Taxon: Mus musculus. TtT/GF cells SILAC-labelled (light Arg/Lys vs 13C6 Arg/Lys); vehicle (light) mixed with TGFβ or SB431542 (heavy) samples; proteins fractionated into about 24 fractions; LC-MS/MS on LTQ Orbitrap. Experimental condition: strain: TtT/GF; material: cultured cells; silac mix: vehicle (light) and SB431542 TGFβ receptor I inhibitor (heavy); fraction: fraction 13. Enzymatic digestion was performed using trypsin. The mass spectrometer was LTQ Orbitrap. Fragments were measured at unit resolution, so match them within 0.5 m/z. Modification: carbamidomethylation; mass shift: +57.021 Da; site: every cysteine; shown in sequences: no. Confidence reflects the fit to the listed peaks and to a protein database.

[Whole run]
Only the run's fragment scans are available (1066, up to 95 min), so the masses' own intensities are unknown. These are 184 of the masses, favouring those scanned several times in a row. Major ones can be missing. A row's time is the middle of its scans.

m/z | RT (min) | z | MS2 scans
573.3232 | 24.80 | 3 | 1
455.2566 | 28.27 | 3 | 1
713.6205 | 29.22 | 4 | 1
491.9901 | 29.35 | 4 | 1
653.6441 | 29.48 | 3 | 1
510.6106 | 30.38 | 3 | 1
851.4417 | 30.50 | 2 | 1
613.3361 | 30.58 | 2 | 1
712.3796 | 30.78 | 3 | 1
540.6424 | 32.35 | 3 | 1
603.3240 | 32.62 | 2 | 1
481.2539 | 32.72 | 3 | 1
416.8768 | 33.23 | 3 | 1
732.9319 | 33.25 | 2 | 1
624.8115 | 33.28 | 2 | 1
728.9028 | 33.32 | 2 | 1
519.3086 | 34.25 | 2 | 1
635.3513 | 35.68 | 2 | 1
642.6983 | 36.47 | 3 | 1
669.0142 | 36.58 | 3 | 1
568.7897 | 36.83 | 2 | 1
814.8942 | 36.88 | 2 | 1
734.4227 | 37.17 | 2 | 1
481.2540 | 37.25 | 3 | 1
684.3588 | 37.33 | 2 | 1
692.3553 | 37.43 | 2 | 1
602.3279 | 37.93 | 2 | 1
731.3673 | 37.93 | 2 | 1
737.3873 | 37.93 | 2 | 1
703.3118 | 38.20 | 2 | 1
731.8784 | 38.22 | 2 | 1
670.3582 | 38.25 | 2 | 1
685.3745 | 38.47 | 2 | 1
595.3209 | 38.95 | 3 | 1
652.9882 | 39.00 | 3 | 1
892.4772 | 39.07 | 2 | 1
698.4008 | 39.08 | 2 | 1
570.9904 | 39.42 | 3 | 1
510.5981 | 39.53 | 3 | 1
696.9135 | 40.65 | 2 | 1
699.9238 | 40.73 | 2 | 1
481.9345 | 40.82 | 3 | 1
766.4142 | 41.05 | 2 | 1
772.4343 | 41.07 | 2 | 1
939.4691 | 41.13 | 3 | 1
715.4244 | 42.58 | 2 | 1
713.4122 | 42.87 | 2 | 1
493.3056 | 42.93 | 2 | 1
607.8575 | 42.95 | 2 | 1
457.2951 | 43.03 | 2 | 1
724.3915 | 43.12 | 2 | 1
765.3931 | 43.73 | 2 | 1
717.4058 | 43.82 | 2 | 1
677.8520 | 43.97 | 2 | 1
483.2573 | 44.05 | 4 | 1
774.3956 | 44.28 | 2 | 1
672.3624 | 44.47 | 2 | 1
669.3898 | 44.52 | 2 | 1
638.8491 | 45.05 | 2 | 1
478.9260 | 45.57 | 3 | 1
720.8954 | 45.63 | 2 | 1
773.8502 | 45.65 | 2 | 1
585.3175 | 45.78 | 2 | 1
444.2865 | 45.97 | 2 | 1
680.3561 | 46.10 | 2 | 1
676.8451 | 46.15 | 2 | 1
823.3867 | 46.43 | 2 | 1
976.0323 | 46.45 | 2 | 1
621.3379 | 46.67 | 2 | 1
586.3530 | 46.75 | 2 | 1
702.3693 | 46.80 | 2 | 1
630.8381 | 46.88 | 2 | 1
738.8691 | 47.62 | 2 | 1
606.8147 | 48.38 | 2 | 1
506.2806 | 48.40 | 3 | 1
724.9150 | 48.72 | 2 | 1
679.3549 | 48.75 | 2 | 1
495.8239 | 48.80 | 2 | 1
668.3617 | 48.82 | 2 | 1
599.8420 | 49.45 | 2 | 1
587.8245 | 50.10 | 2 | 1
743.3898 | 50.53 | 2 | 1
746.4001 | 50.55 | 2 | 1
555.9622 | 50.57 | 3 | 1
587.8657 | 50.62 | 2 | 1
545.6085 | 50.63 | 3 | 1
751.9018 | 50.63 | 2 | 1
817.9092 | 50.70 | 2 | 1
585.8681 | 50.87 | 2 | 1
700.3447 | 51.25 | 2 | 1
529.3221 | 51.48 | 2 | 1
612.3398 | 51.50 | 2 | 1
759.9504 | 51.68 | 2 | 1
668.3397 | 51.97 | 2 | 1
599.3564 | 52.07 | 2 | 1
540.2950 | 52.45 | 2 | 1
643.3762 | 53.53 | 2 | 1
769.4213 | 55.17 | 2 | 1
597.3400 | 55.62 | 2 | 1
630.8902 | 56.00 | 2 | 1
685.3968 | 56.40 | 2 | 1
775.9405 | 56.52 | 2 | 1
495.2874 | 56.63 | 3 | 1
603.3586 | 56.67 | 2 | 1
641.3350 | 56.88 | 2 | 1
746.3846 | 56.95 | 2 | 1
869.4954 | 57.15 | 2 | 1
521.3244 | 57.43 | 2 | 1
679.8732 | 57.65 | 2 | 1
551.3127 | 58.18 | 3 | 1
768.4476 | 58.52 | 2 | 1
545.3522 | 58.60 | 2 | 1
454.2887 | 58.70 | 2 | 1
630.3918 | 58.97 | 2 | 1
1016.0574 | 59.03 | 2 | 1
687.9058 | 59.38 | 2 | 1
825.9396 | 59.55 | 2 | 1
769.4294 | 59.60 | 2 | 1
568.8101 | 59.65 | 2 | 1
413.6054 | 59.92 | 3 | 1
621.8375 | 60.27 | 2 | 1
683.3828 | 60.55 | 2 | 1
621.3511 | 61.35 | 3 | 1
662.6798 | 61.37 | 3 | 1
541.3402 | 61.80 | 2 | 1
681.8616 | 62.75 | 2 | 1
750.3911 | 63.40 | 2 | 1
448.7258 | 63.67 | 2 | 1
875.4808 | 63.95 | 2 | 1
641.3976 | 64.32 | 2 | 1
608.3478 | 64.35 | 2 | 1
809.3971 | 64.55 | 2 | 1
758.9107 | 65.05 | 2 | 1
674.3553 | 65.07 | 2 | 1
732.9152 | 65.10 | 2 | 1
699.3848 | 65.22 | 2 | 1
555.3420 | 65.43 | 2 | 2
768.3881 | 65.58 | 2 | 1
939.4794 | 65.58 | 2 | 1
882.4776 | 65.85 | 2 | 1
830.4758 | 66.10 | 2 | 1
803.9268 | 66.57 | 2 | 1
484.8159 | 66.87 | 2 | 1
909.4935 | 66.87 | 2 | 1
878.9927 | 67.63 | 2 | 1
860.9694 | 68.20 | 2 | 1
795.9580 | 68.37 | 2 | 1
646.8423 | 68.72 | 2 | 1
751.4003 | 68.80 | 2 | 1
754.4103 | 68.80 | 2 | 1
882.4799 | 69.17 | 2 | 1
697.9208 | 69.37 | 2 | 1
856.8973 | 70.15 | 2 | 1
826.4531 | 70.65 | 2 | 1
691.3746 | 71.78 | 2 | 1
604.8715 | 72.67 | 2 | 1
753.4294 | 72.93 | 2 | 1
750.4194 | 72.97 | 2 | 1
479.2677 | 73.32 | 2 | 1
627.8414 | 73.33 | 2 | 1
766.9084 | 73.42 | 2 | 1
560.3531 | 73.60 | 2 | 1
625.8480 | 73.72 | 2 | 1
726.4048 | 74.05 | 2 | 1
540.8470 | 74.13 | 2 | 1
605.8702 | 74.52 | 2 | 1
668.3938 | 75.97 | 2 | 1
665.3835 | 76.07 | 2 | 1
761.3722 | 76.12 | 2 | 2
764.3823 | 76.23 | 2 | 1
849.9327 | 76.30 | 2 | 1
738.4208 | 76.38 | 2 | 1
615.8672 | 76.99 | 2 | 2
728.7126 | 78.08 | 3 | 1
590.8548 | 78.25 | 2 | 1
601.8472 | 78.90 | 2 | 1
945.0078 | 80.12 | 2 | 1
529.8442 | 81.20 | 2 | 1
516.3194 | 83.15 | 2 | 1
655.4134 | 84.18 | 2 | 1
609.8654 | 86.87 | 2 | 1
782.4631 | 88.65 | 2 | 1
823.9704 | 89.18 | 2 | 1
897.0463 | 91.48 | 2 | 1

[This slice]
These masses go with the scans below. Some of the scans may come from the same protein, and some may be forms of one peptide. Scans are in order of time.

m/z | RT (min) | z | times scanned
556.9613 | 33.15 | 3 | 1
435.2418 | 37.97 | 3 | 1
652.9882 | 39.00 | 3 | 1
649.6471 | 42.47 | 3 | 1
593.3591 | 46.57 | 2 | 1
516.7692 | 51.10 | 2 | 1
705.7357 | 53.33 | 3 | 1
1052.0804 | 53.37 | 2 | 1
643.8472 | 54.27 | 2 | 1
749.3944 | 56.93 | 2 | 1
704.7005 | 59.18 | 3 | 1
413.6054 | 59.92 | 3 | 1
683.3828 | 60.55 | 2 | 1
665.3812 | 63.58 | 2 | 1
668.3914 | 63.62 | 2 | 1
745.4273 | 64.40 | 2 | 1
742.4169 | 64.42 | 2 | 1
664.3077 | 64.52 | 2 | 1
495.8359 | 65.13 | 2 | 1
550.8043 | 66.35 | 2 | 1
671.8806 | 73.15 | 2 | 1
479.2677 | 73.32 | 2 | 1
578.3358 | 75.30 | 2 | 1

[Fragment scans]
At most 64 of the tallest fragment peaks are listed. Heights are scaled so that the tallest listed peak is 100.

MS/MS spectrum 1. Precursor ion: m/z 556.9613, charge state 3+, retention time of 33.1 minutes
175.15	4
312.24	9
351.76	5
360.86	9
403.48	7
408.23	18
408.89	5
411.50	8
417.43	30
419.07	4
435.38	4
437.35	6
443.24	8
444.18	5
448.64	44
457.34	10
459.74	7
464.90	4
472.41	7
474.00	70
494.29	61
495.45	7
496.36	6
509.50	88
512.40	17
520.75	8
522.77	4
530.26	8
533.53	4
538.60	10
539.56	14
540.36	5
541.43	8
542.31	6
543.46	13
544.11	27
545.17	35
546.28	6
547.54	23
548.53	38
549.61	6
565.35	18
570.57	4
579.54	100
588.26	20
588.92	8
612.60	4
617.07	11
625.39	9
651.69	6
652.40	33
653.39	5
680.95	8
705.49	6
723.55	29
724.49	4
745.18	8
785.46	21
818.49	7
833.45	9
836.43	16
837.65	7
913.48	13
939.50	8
Fragment annotation:
ion	m/z
y3 +QQR(+6)	437.35
y4 +G	494.29
y5 +A	565.35
y6 +S	652.40
y7 +A	723.55
y8 +L	836.43
b6++	360.86
b7 +I	833.45
b7++	417.43
b8++ +L	474.00
b9++ +A	509.50
b11++ +SA	588.26
b12++ +G	617.07
b13++ +Q	680.95
y8-H2O	818.49
b7-H2O++	408.23
b11-H2O++	579.54
y4 isotope	495.45
y6 isotope	653.39
y7 isotope	724.49
Best match: HALHCTILASAGQQR(+6) (prob. 0.99)
From: COP9 signalosome complex subunit 4 (Cops4, O88544)

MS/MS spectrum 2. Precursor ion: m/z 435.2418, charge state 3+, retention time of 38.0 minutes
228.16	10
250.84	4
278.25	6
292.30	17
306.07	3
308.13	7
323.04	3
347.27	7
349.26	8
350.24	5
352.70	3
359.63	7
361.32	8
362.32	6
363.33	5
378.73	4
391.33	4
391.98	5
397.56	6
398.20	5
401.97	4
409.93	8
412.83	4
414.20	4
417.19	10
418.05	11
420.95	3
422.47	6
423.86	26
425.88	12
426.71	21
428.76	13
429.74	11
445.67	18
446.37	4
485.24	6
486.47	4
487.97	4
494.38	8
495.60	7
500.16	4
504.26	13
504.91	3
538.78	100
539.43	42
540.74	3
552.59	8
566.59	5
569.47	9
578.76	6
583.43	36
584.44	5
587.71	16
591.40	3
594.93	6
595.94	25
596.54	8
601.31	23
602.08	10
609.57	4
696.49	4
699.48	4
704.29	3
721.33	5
Fragment annotation:
ion	m/z
y2 +PR(+6)	278.25
y5 +PAH	583.43
y5++	292.30
y6 +I	696.49
y7++ +H	417.19
y9++ +WG	538.78
y10++ +N	595.94
b2 +LN	228.16
b3 +W	414.20
b6 +GHI	721.33
y8++ or b8++	445.67
y5 isotope	584.44
Best match: LNWGHIPAHPR(+6) (prob. 0.99)
From: Basement membrane-specific heparan sulfate proteoglycan core protein (Hspg2, Q05793)

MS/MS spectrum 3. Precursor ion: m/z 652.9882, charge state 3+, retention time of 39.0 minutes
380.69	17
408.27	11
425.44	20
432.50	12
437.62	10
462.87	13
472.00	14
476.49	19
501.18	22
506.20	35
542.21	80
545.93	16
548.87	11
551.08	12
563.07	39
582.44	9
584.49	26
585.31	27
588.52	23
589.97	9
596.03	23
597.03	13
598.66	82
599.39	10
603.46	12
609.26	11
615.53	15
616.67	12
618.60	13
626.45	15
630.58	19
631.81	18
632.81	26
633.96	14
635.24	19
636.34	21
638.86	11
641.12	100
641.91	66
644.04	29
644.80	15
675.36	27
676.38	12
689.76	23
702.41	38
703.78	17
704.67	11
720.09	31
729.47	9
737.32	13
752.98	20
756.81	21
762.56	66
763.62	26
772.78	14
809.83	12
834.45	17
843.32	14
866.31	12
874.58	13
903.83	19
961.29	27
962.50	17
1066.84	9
Fragment annotation:
ion	m/z
y5	501.18
y6 +S	588.52
y7 +S	675.36
y8 +S	762.56
y15++	702.41
y17++ +QS	809.83
b8++	425.44
b11++ +FGA	563.07
b12++ +A	598.66
b15-H2O++	720.09
y7 isotope	676.38
y8 isotope	763.62
Best match: LPQQSHSAFGAASSSSGFGK(+6) (prob. 0.99)
From: ATP-dependent RNA helicase DDX42 (Ddx42, Q810A7)

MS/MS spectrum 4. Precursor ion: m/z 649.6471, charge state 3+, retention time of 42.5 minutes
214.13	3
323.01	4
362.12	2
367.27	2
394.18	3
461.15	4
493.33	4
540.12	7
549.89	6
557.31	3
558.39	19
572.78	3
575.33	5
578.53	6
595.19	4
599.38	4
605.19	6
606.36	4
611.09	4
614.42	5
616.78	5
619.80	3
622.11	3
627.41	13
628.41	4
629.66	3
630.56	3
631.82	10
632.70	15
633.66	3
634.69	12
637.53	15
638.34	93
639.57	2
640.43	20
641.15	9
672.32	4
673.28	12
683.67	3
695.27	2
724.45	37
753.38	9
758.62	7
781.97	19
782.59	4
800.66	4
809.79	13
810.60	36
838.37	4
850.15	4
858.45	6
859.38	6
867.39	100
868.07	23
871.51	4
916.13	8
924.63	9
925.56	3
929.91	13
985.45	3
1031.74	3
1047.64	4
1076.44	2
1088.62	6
Fragment annotation:
ion	m/z
y6	558.39
y8 +LS	758.62
y9 +L	871.51
y10 +C	1031.74
y13++ +SNL	673.28
y14++ +C	753.38
y15++ +G	781.97
y16++ +G	810.60
y17++ +N	867.39
y18++ +N	924.63
b2 +VN	214.13
b10	1076.44
y7-H2O	627.41
b4-H2O	367.27
b7-NH3	672.32
Best match: VNNGGCSNLCLLSPGGGHK(+6) (prob. 0.99)
From: Prolow-density lipoprotein receptor-related protein 1 (Lrp1, Q91ZX7)

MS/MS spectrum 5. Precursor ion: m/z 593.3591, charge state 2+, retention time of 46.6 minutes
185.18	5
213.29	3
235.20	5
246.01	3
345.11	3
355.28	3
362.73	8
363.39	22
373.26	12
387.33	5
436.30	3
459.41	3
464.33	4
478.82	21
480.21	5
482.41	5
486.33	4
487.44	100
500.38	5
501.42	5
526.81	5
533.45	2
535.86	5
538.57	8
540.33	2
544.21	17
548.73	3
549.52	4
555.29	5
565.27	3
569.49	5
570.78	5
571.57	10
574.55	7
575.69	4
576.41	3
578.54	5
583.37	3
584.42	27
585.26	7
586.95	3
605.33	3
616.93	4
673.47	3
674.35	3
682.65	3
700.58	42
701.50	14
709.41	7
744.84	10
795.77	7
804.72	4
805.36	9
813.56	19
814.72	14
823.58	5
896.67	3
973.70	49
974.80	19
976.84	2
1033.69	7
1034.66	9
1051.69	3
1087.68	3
Fragment annotation:
ion	m/z
y3 +PIK(+6)	363.39
y4 +H	500.38
y6 +LS	700.58
y7 +I	813.56
y8 +C	973.70
y8++	487.44
y9++ +I	544.21
b2 +VI	213.29
b3 +C	373.26
b4 +I	486.33
b7 +LSH	823.58
b9 +PI	1033.69
y4-H2O	482.41
y5-H2O	569.49
b3-H2O	355.28
a2	185.18
prec-H2O++	584.42
y6 isotope	701.50
y8 isotope	974.80
Best match: VICILSHPIK(+6) (prob. 0.99)
From: Rab GDP dissociation inhibitor beta (Gdi2, Q61598)

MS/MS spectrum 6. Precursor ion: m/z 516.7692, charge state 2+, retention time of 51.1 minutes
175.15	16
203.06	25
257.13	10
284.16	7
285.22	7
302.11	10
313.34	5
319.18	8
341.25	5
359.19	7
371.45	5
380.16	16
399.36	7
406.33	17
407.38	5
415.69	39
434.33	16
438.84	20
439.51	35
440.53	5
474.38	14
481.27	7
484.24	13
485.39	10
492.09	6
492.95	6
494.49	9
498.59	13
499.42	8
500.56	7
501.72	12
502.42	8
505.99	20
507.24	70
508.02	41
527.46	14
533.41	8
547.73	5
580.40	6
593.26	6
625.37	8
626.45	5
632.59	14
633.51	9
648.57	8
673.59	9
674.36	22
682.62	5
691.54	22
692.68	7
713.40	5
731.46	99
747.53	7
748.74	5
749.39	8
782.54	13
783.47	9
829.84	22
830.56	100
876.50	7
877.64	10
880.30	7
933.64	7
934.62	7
Fragment annotation:
ion	m/z
y5	527.46
y6 +F	674.36
y7 +G	731.46
y8 +V	830.56
y8++	415.69
y9++ +M	481.27
b2 +AM	203.06
b3 +V	302.11
b4 +G	359.19
b6 +FS	593.26
b8 +GV	749.39
b9 +M	880.30
y7-H2O	713.40
b4-H2O	341.25
a2	175.15
Best match: AMVGFSGVMK(+6) (prob. 0.99)
From: Cytosolic phospholipase A2 (Pla2g4a, P47713)

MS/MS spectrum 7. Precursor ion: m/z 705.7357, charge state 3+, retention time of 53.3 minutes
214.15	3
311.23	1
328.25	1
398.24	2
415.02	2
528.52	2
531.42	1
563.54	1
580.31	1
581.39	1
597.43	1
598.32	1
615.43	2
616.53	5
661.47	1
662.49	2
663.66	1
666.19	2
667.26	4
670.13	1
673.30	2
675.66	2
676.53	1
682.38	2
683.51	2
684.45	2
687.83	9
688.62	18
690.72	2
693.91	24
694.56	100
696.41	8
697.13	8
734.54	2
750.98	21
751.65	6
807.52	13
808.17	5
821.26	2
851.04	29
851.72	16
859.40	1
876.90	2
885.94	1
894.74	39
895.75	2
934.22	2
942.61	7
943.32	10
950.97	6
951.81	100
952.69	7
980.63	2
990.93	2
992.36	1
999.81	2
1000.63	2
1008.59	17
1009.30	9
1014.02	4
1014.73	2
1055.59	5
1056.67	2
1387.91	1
Fragment annotation:
ion	m/z
y11++	616.53
y12++ +V	666.19
y13++ +G	694.56
y14++ +I	750.98
y15++ +L	807.52
y16++ +S	851.04
y17++ +S	894.74
y18++ +N	951.81
y19++ +N	1008.59
b2 +VN	214.15
y18-H2O++	942.61
b4-NH3	398.24
Best match: VNNSSLIGVGYTQTLR(+6)PGVK(+6) (prob. 0.90)
From: Non-selective voltage-gated ion channel VDAC2 (Vdac2, Q60930)

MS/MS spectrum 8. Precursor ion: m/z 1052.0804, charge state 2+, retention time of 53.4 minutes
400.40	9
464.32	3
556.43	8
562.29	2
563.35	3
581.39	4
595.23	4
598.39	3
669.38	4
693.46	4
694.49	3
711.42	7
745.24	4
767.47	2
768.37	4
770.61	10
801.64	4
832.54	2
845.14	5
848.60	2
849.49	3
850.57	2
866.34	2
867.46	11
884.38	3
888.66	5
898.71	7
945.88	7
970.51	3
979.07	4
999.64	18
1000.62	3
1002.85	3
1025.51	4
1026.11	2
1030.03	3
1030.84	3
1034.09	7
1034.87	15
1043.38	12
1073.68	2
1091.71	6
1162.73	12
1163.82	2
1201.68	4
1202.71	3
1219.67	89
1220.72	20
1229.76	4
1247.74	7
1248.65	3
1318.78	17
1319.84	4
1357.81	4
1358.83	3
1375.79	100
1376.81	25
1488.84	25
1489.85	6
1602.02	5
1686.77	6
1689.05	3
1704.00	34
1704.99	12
Against scan 7, the neutral mass is about 12.04 Da lighter. Moved by the same mass, divided by the ion's charge: scan 7's y15++ to 801.64, y16++ to 845.14, y17++ to 888.66.
Fragment annotation:
ion	m/z
y4	400.40
y5 +R	556.43
y6 +L	669.38
y7 +T	770.61
y8 +Q	898.71
y9 +T	999.64
y10 +Y	1162.73
y11 +G	1219.67
y12 +V	1318.78
y13 +G	1375.79
y14 +I	1488.84
y15 +L	1602.02
y15++	801.64
y16 +S	1689.05
y16++	845.14
y17++ +S	888.66
b16	1704.00
y11-H2O	1201.68
y13-H2O	1357.81
b6-NH3	598.39
b7-NH3	711.42
b8-H2O	767.47
b8-NH3	768.37
b9-NH3	867.46
prec-H2O++	1043.38
y9 isotope	1000.62
y10 isotope	1163.82
y11 isotope	1220.72
y12 isotope	1319.84
y13 isotope	1376.81
y14 isotope	1489.85
b16 isotope	1704.99
Best match: VNNSSLIGVGYTQTLRPGVK (prob. 0.99)
From: Non-selective voltage-gated ion channel VDAC2 (Vdac2, Q60930)

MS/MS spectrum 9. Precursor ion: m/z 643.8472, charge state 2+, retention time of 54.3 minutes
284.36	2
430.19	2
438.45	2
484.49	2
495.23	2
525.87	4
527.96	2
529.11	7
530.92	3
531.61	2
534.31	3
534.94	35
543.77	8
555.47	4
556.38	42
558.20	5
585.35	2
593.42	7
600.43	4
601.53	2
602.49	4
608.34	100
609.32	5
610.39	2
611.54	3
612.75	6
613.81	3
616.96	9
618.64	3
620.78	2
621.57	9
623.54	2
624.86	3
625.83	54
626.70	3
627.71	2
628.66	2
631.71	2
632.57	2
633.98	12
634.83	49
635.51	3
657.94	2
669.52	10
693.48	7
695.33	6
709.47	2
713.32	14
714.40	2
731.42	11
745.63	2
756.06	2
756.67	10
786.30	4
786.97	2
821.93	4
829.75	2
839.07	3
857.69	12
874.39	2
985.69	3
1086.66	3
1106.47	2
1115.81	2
Fragment annotation:
ion	m/z
y4	556.38
y5 +L	669.52
y6 +S	756.67
y7 +T	857.69
y8 +Q	985.69
y9 +T	1086.66
y9++	543.77
b4	430.19
b7 +TSL	731.42
y9-H2O++	534.94
b6-H2O	600.43
b7-H2O	713.32
prec-H2O++	634.83
Best match: VTTQTSLPMFR(+6) (prob. 0.99)
From: Sorting nexin-1 (Snx1, Q9WV80)

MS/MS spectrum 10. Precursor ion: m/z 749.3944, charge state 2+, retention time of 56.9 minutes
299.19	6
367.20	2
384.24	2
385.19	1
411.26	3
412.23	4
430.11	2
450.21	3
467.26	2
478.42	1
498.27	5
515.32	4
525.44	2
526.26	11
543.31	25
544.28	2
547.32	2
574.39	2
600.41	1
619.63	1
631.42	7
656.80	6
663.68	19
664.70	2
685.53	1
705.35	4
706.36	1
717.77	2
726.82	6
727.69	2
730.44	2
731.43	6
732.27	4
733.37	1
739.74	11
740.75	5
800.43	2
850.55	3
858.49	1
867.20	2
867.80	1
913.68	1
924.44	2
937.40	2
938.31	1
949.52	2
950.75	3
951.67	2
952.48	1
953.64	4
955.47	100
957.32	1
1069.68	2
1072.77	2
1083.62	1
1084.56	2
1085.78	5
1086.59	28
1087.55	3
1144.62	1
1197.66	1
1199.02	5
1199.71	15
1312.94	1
Fragment annotation:
ion	m/z
y4	411.26
y6 +GY	631.42
y9 +PNI	955.47
y10 +M	1086.59
y11 +L	1199.71
y12++ +I	656.80
b3 +GQI	299.19
b4 +L	412.23
b5 +M	543.31
b10	1087.55
b11 +G	1144.62
b5-NH3	526.26
b8-NH3	850.55
a5	515.32
b5 isotope	544.28
Best match: GQILMPNIGYGSNK(+6) (prob. 0.99)
From: Large ribosomal subunit protein eL32 (Rpl32, P62911)

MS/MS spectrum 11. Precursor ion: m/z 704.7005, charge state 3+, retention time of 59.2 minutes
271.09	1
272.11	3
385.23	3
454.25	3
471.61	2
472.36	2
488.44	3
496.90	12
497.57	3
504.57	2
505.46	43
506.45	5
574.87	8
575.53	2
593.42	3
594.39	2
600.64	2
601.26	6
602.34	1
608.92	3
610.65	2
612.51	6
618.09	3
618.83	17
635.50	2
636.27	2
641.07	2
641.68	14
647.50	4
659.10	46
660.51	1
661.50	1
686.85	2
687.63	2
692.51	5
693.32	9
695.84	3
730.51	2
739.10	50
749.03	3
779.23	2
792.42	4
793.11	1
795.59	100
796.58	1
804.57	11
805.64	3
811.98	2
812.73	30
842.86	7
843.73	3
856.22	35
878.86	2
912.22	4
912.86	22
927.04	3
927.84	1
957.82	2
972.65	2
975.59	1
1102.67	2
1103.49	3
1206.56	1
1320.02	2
Fragment annotation:
ion	m/z
y4	505.46
y8++	496.90
y10++ +GV	574.87
y12++ +PA	659.10
y13++ +C	739.10
y14++ +F	812.73
y15++ +S	856.22
y16++ +L	912.86
b5	636.27
b14++	804.57
b2-NH3	272.11
b3-NH3	385.23
b6-NH3	779.23
b10-NH3	1103.49
b14-H2O++	795.59
y4 isotope	506.45
Best match: QCLSFCPAGVPIR(+6)DPNIR(+6) (prob. 0.99)
From: Lymphocyte antigen 6C1 (Ly6c1, P0CW02)

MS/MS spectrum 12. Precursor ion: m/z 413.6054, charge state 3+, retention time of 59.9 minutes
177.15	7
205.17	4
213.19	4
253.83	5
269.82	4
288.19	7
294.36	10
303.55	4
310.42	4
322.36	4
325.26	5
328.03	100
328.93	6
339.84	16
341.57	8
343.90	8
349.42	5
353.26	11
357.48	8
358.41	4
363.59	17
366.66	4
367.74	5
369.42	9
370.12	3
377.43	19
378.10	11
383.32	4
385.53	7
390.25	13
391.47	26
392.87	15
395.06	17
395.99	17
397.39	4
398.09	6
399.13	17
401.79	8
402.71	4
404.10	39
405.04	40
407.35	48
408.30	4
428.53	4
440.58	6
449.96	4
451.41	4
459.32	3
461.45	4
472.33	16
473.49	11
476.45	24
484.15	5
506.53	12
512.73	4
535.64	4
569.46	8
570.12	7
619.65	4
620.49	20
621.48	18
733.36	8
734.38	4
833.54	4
Fragment annotation:
ion	m/z
y2 +LR(+6)	294.36
y3 +I	407.35
y4 +V	506.53
y5 +L	619.65
y5++	310.42
y8++ +K(+6)PT	476.45
y9++ +W	569.46
b2 +TW	288.19
b5 +K(+6)PT	620.49
b6 +L	733.36
y3 isotope	408.30
b6 isotope	734.38
Best match: TWK(+6)PTLVILR(+6) (prob. 0.98)
From: Actin-related protein 2/3 complex subunit 1B (Arpc1b, Q9WV32)

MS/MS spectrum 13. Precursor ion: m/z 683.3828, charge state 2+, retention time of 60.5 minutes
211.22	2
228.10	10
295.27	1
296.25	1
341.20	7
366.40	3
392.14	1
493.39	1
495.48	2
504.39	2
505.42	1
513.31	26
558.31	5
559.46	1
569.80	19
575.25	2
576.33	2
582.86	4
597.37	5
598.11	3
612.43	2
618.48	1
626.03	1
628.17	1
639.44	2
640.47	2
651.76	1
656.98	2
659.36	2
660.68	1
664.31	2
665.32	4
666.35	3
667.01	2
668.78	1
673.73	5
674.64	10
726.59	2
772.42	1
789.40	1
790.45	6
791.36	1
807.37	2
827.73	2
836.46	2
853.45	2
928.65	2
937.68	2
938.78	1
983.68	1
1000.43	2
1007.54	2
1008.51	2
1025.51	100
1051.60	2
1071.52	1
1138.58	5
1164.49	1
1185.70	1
Fragment annotation:
ion	m/z
y3 +ANR(+6)	366.40
y4 +F	513.31
y9	1025.51
y10 +I	1138.58
y10++	569.80
b2 +LN	228.10
b3 +I	341.20
b8	853.45
y9-H2O++	504.39
prec-H2O++	674.64
Best match: LNIPTTNVFANR(+6) (prob. 0.99)
From: Phosphoserine phosphatase (Psph, Q99LS3)

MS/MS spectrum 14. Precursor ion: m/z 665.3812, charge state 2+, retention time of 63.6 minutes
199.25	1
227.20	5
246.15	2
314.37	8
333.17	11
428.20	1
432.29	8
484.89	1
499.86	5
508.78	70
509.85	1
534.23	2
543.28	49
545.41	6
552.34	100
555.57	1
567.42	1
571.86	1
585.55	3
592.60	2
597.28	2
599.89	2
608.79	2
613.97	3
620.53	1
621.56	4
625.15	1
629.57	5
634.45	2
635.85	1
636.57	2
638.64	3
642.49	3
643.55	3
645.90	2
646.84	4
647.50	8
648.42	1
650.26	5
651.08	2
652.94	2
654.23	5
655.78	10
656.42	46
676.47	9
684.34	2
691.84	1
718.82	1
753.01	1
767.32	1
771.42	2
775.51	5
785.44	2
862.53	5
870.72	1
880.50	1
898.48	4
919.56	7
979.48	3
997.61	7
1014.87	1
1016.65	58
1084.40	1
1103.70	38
Fragment annotation:
ion	m/z
y3 +SAR	333.17
y4 +V	432.29
y5 +L	545.41
y6 +M	676.47
y7 +V	775.51
y8 +S	862.53
y9 +G	919.56
y10 +P	1016.65
y10++	508.78
y11 +S	1103.70
y11++	552.34
b2 +LL	227.20
b3 +S	314.37
b9	898.48
b10 +V	997.61
y10-H2O++	499.86
b7-H2O	636.57
b10-H2O	979.48
prec-H2O++	656.42
Best match: LLSPGSVMLVSAR (prob. 0.99)
From: Sepiapterin reductase (Spr, Q64105)

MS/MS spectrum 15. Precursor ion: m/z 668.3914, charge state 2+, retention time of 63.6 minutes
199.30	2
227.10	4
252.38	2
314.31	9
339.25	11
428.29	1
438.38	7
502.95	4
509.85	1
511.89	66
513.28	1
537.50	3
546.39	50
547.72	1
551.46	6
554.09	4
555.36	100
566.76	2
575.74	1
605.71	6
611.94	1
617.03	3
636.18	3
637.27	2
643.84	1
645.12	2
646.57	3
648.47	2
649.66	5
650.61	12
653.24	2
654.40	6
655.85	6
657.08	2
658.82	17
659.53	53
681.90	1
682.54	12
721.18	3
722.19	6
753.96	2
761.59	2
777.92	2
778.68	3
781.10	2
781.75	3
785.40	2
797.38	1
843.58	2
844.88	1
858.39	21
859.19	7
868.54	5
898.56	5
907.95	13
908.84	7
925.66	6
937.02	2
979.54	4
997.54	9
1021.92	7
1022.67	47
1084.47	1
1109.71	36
Compared with scan 14, the neutral mass is about 6.02 Da heavier. Recurring here: scan 14's b3, b9 and b10. Shifted by that mass: that scan's y3 to 339.25, y4 to 438.38, y5 to 551.46, y6 to 682.54, y8 to 868.54.
Fragment annotation:
ion	m/z
y3 +SAR(+6)	339.25
y4 +V	438.38
y5 +L	551.46
y6 +M	682.54
y8 +SV	868.54
y9 +G	925.66
y10 +P	1022.67
y10++	511.89
y11 +S	1109.71
b3 +LLS	314.31
b6 +PGS	555.36
b7 +V	654.40
b9 +ML	898.56
b10 +V	997.54
y11-H2O++	546.39
b6-H2O	537.50
prec-H2O++	659.53
Best match: LLSPGSVMLVSAR(+6) (prob. 0.99)
From: Sepiapterin reductase (Spr, Q64105)

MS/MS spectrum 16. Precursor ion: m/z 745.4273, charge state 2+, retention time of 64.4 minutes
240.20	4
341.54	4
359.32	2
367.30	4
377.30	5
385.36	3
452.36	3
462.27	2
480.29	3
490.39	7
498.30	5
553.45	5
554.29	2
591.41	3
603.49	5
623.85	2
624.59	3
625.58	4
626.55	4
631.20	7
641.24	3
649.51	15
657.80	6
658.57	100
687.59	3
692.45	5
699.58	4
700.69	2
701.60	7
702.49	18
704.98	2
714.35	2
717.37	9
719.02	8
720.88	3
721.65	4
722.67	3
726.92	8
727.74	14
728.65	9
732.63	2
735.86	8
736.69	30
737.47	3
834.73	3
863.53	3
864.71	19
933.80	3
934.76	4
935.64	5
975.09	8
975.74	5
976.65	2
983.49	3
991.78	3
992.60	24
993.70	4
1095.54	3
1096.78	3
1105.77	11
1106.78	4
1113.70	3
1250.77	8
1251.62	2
Fragment annotation:
ion	m/z
y2 +SK(+6)	240.20
y3 +H	377.30
y4 +L	490.39
y5 +L	603.49
y6 +N	717.37
y7 +F	864.71
y8 +Q	992.60
y9 +I	1105.77
y9++	553.45
y11++ +PL	658.57
b4	385.36
b5 +I	498.30
b6 +Q	626.55
b10	1113.70
b11 +H	1250.77
y6-H2O	699.58
y11-H2O++	649.51
b4-H2O	367.30
b5-H2O	480.29
prec-H2O++	736.69
y8 isotope	993.70
y9 isotope	1106.78
b11 isotope	1251.62
Best match: SSPLIQFNLLHSK(+6) (prob. 0.99)
From: AP-2 complex subunit alpha-2 (Ap2a2, P17427)

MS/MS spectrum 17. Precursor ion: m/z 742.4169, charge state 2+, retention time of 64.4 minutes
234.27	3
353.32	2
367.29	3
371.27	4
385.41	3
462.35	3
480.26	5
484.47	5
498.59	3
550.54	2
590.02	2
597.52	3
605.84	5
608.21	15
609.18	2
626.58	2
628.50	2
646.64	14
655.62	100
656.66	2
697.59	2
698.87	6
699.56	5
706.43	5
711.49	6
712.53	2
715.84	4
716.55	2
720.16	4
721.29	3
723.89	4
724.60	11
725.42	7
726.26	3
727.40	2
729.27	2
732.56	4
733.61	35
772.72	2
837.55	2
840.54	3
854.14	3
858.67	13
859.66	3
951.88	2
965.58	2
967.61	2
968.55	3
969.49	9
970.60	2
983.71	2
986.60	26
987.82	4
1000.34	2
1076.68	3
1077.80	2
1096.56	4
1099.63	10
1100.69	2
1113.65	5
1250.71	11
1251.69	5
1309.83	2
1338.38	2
Relative to scan 16, the neutral mass is about 6.02 Da lighter. The peaks in common include that scan's b4, b10 and b11. Moved by the same mass: that scan's y2 to 234.27, y3 to 371.27, y4 to 484.47, y5 to 597.52, y6 to 711.49.
Fragment annotation:
ion	m/z
y2 +SK	234.27
y3 +H	371.27
y4 +L	484.47
y5 +L	597.52
y6 +N	711.49
y7 +F	858.67
y8 +Q	986.60
y9 +I	1099.63
y9++	550.54
y11 +PL	1309.83
y11++	655.62
b4	385.41
b10	1113.65
b11 +H	1250.71
y3-H2O	353.32
y7-H2O	840.54
y8-H2O	968.55
y8-NH3	969.49
y11-H2O++	646.64
b4-H2O	367.29
b5-H2O	480.26
prec-H2O++	733.61
y6 isotope	712.53
y7 isotope	859.66
y8-NH3 isotope	970.60
y9 isotope	1100.69
b11 isotope	1251.69
Best match: SSPLIQFNLLHSK (prob. 0.99)
From: AP-2 complex subunit alpha-2 (Ap2a2, P17427)

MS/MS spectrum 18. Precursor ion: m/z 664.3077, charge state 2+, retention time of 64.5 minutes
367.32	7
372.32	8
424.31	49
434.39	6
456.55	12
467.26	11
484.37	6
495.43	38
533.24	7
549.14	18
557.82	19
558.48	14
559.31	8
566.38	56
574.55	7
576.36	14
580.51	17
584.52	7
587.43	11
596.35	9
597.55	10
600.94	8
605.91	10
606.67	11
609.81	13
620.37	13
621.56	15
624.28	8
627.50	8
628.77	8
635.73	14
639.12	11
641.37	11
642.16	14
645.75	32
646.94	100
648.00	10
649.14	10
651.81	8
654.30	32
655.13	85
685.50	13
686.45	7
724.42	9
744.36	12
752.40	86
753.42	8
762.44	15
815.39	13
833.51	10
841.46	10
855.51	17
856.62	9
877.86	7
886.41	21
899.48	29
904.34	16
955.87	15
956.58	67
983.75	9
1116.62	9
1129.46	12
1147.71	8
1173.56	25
Fragment annotation:
ion	m/z
y2 +WR(+6)	367.32
y3 +G	424.31
y4 +A	495.43
y5 +A	566.38
y6 +W	752.40
y7 +F	899.48
y8 +G	956.58
y9 +C	1116.62
y10 +G	1173.56
y10++	587.43
b4	372.32
b6 +GF	576.36
b7 +W	762.44
b8 +A	833.51
b9 +A	904.34
b11 +GW	1147.71
b7-H2O	744.36
b8-H2O	815.39
b9-H2O	886.41
b11-H2O	1129.46
prec-H2O++	655.13
y6 isotope	753.42
Best match: GPGCGFWAAGWR(+6) (prob. 0.99)
From: Pre-mRNA-processing-splicing factor 8 (Prpf8, Q99PV0)

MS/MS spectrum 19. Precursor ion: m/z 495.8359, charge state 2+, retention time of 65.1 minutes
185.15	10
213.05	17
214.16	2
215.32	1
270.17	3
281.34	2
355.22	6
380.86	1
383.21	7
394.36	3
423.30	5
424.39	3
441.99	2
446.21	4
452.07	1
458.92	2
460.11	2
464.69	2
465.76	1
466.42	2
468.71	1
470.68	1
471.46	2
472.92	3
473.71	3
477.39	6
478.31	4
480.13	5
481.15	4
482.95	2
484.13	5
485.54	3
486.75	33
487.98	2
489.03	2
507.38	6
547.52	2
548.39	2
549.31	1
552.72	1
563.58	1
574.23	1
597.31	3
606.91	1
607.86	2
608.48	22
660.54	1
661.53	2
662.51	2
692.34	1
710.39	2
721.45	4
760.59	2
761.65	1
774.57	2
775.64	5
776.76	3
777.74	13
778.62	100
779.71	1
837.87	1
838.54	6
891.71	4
Fragment annotation:
ion	m/z
y2 +QK(+6)	281.34
y3 +L	394.36
y4 +L	507.38
y5 +T	608.48
y6 +L	721.45
y7 +G	778.62
y8 +L	891.71
b2 +VL	213.05
b3 +G	270.17
b4 +L	383.21
b6 +TL	597.31
b8 +LQ	838.54
a2	185.15
a4	355.22
prec-H2O++	486.75
y7 isotope	779.71
Best match: VLGLTLLQK(+6) (prob. 0.99)
From: Lactoylglutathione lyase (Glo1, Q9CPU0)

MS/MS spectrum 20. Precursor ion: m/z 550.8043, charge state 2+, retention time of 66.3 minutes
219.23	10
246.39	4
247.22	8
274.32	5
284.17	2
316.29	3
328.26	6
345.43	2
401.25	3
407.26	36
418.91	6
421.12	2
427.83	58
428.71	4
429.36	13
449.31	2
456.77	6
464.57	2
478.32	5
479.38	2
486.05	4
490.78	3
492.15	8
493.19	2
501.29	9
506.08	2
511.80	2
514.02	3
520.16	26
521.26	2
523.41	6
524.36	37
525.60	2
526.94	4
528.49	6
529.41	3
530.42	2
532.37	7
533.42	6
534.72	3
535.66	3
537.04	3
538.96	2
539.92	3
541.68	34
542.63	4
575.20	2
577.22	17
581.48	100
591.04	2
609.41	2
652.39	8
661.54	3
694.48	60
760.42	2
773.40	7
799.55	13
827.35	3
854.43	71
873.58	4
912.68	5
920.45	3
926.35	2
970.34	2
Fragment annotation:
ion	m/z
y2 +FR(+6)	328.26
y4 +PV	524.36
y5 +G	581.48
y6 +I	694.48
y7 +C	854.43
y7++	427.83
y8++ +F	501.29
b2 +VF	247.22
b3 +C	407.26
b4 +I	520.16
b5 +G	577.22
b7 +PV	773.40
b8 +F	920.45
a2	219.23
prec-H2O++	541.68
b4 isotope	521.26
Best match: VFCIGPVFR(+6) (prob. 0.99)
From: Aspartate--tRNA ligase, cytoplasmic (Dars1, Q922B2)

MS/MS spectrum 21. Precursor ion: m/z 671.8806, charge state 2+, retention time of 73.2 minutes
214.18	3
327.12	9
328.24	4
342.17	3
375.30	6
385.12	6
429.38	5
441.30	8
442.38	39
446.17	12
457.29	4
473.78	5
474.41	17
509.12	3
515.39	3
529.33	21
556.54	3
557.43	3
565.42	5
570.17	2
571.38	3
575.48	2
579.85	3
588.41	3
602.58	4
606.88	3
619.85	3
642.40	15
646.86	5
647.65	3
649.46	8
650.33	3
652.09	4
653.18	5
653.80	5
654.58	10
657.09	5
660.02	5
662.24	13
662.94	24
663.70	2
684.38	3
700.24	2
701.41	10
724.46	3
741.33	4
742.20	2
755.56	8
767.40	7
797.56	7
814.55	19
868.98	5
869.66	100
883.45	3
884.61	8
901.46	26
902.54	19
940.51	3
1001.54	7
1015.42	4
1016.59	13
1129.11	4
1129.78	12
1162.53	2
Fragment annotation:
ion	m/z
y3 +GFR(+6)	385.12
y4 +G	442.38
y5 +S	529.33
y6 +I	642.40
y7 +L	755.56
y9 +VF	1001.54
y10 +Q	1129.78
b2 +NV	214.18
b3 +Q	342.17
b4 +V	441.30
b5 +F	588.41
b6 +L	701.41
b7 +I	814.55
b8 +S	901.46
b11 +GGF	1162.53
b5-NH3	571.38
b6-NH3	684.38
b7-NH3	797.56
b8-H2O	883.45
b9-H2O	940.51
prec-H2O++	662.94
Best match: NVQVFLISGGFR(+6) (prob. 0.99)
From: Phosphoserine phosphatase (Psph, Q99LS3)

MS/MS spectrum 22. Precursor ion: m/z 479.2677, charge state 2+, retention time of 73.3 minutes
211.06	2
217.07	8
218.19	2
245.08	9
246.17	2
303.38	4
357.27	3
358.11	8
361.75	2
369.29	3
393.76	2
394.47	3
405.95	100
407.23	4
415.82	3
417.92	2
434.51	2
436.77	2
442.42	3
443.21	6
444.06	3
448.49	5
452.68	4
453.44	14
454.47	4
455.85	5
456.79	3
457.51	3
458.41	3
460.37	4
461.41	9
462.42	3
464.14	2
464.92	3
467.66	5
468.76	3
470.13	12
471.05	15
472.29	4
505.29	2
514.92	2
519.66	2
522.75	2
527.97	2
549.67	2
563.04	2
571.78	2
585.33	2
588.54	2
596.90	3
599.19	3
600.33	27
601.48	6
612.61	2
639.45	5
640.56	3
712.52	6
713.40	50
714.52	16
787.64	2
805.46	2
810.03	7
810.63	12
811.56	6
Fragment annotation:
ion	m/z
y4	453.44
y5 +F	600.33
y6 +L	713.40
y7 +P	810.63
y7++	405.95
b2 +FP	245.08
b3 +L	358.11
b4 +F	505.29
b7 +GGW	805.46
a2	217.07
prec-H2O++	470.13
y4 isotope	454.47
y5 isotope	601.48
y6 isotope	714.52
y7 isotope	811.56
Best match: FPLFGGWK(+6) (prob. 0.99)
From: Dolichyl-diphosphooligosaccharide--protein glycosyltransferase subunit 1 (Rpn1, Q91YQ5)

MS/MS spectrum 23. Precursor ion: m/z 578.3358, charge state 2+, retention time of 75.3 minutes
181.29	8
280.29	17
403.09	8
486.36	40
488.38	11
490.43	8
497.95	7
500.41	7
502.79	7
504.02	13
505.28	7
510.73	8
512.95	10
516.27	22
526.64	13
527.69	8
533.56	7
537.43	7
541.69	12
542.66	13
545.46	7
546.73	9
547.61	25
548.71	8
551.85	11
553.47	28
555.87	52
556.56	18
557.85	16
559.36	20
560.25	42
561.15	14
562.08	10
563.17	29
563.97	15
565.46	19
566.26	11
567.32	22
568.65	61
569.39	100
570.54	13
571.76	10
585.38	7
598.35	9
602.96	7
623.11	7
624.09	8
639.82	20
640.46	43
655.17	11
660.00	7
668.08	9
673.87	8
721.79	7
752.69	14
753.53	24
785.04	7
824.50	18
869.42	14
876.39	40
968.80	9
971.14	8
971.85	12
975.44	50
Fragment annotation:
ion	m/z
y1 +R(+6)	181.29
y2 +V	280.29
y4 +CL	553.47
y5 +S	640.46
y6 +I	753.53
y7 +A	824.50
y8++ +F	486.36
b4	403.09
b5 +I	516.27
b8 +SCL	876.39
b9 +V	975.44
b6-H2O	585.38
prec-H2O++	569.39
Best match: ALFAISCLVR(+6) (prob. 0.99)
From: Hsp70-binding protein 1 (Hspbp1, Q99P31)

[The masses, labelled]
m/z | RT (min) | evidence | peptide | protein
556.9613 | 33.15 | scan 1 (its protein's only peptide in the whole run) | HALHCTILASAGQQR(+6) | Cops4 (rests on one peptide)
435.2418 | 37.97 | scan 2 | LNWGHIPAHPR(+6) | Hspg2
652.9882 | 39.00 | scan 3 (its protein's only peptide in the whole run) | LPQQSHSAFGAASSSSGFGK(+6) | Ddx42 (rests on one peptide)
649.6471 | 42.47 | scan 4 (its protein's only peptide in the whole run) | VNNGGCSNLCLLSPGGGHK(+6) | Lrp1 (rests on one peptide)
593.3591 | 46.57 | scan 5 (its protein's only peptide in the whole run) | VICILSHPIK(+6) | Gdi2 (rests on one peptide)
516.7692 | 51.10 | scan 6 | AMVGFSGVMK(+6) | Pla2g4a
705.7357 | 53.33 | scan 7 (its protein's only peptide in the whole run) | VNNSSLIGVGYTQTLR(+6)PGVK(+6) | Vdac2 (rests on one peptide)
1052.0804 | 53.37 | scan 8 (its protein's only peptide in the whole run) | VNNSSLIGVGYTQTLRPGVK | Vdac2 (rests on one peptide)
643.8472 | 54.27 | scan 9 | VTTQTSLPMFR(+6) | Snx1
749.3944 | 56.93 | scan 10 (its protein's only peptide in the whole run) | GQILMPNIGYGSNK(+6) | Rpl32 (rests on one peptide)
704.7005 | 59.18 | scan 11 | QCLSFCPAGVPIR(+6)DPNIR(+6) | Ly6c1
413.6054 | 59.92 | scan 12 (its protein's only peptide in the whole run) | TWK(+6)PTLVILR(+6) | Arpc1b (rests on one peptide)
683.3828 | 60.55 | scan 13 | LNIPTTNVFANR(+6) | Psph
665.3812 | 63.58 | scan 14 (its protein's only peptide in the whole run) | LLSPGSVMLVSAR | Spr (rests on one peptide)
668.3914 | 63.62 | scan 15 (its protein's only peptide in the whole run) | LLSPGSVMLVSAR(+6) | Spr (rests on one peptide)
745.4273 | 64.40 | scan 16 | SSPLIQFNLLHSK(+6) | Ap2a2
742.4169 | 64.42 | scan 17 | SSPLIQFNLLHSK | Ap2a2
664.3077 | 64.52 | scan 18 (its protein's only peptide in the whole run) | GPGCGFWAAGWR(+6) | Prpf8 (rests on one peptide)
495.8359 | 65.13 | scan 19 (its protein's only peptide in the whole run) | VLGLTLLQK(+6) | Glo1 (rests on one peptide)
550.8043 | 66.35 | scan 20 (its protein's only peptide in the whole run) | VFCIGPVFR(+6) | Dars1 (rests on one peptide)
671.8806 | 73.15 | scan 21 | NVQVFLISGGFR(+6) | Psph
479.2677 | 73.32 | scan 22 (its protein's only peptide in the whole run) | FPLFGGWK(+6) | Rpn1 (rests on one peptide)
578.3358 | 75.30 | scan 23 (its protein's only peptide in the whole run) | ALFAISCLVR(+6) | Hspbp1 (rests on one peptide)

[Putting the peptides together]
- Scans 13 and 21: 2 peptides of Phosphoserine phosphatase (Psph, Q99LS3). These scans cover residues 102-113 and 123-134 of its 225 residues.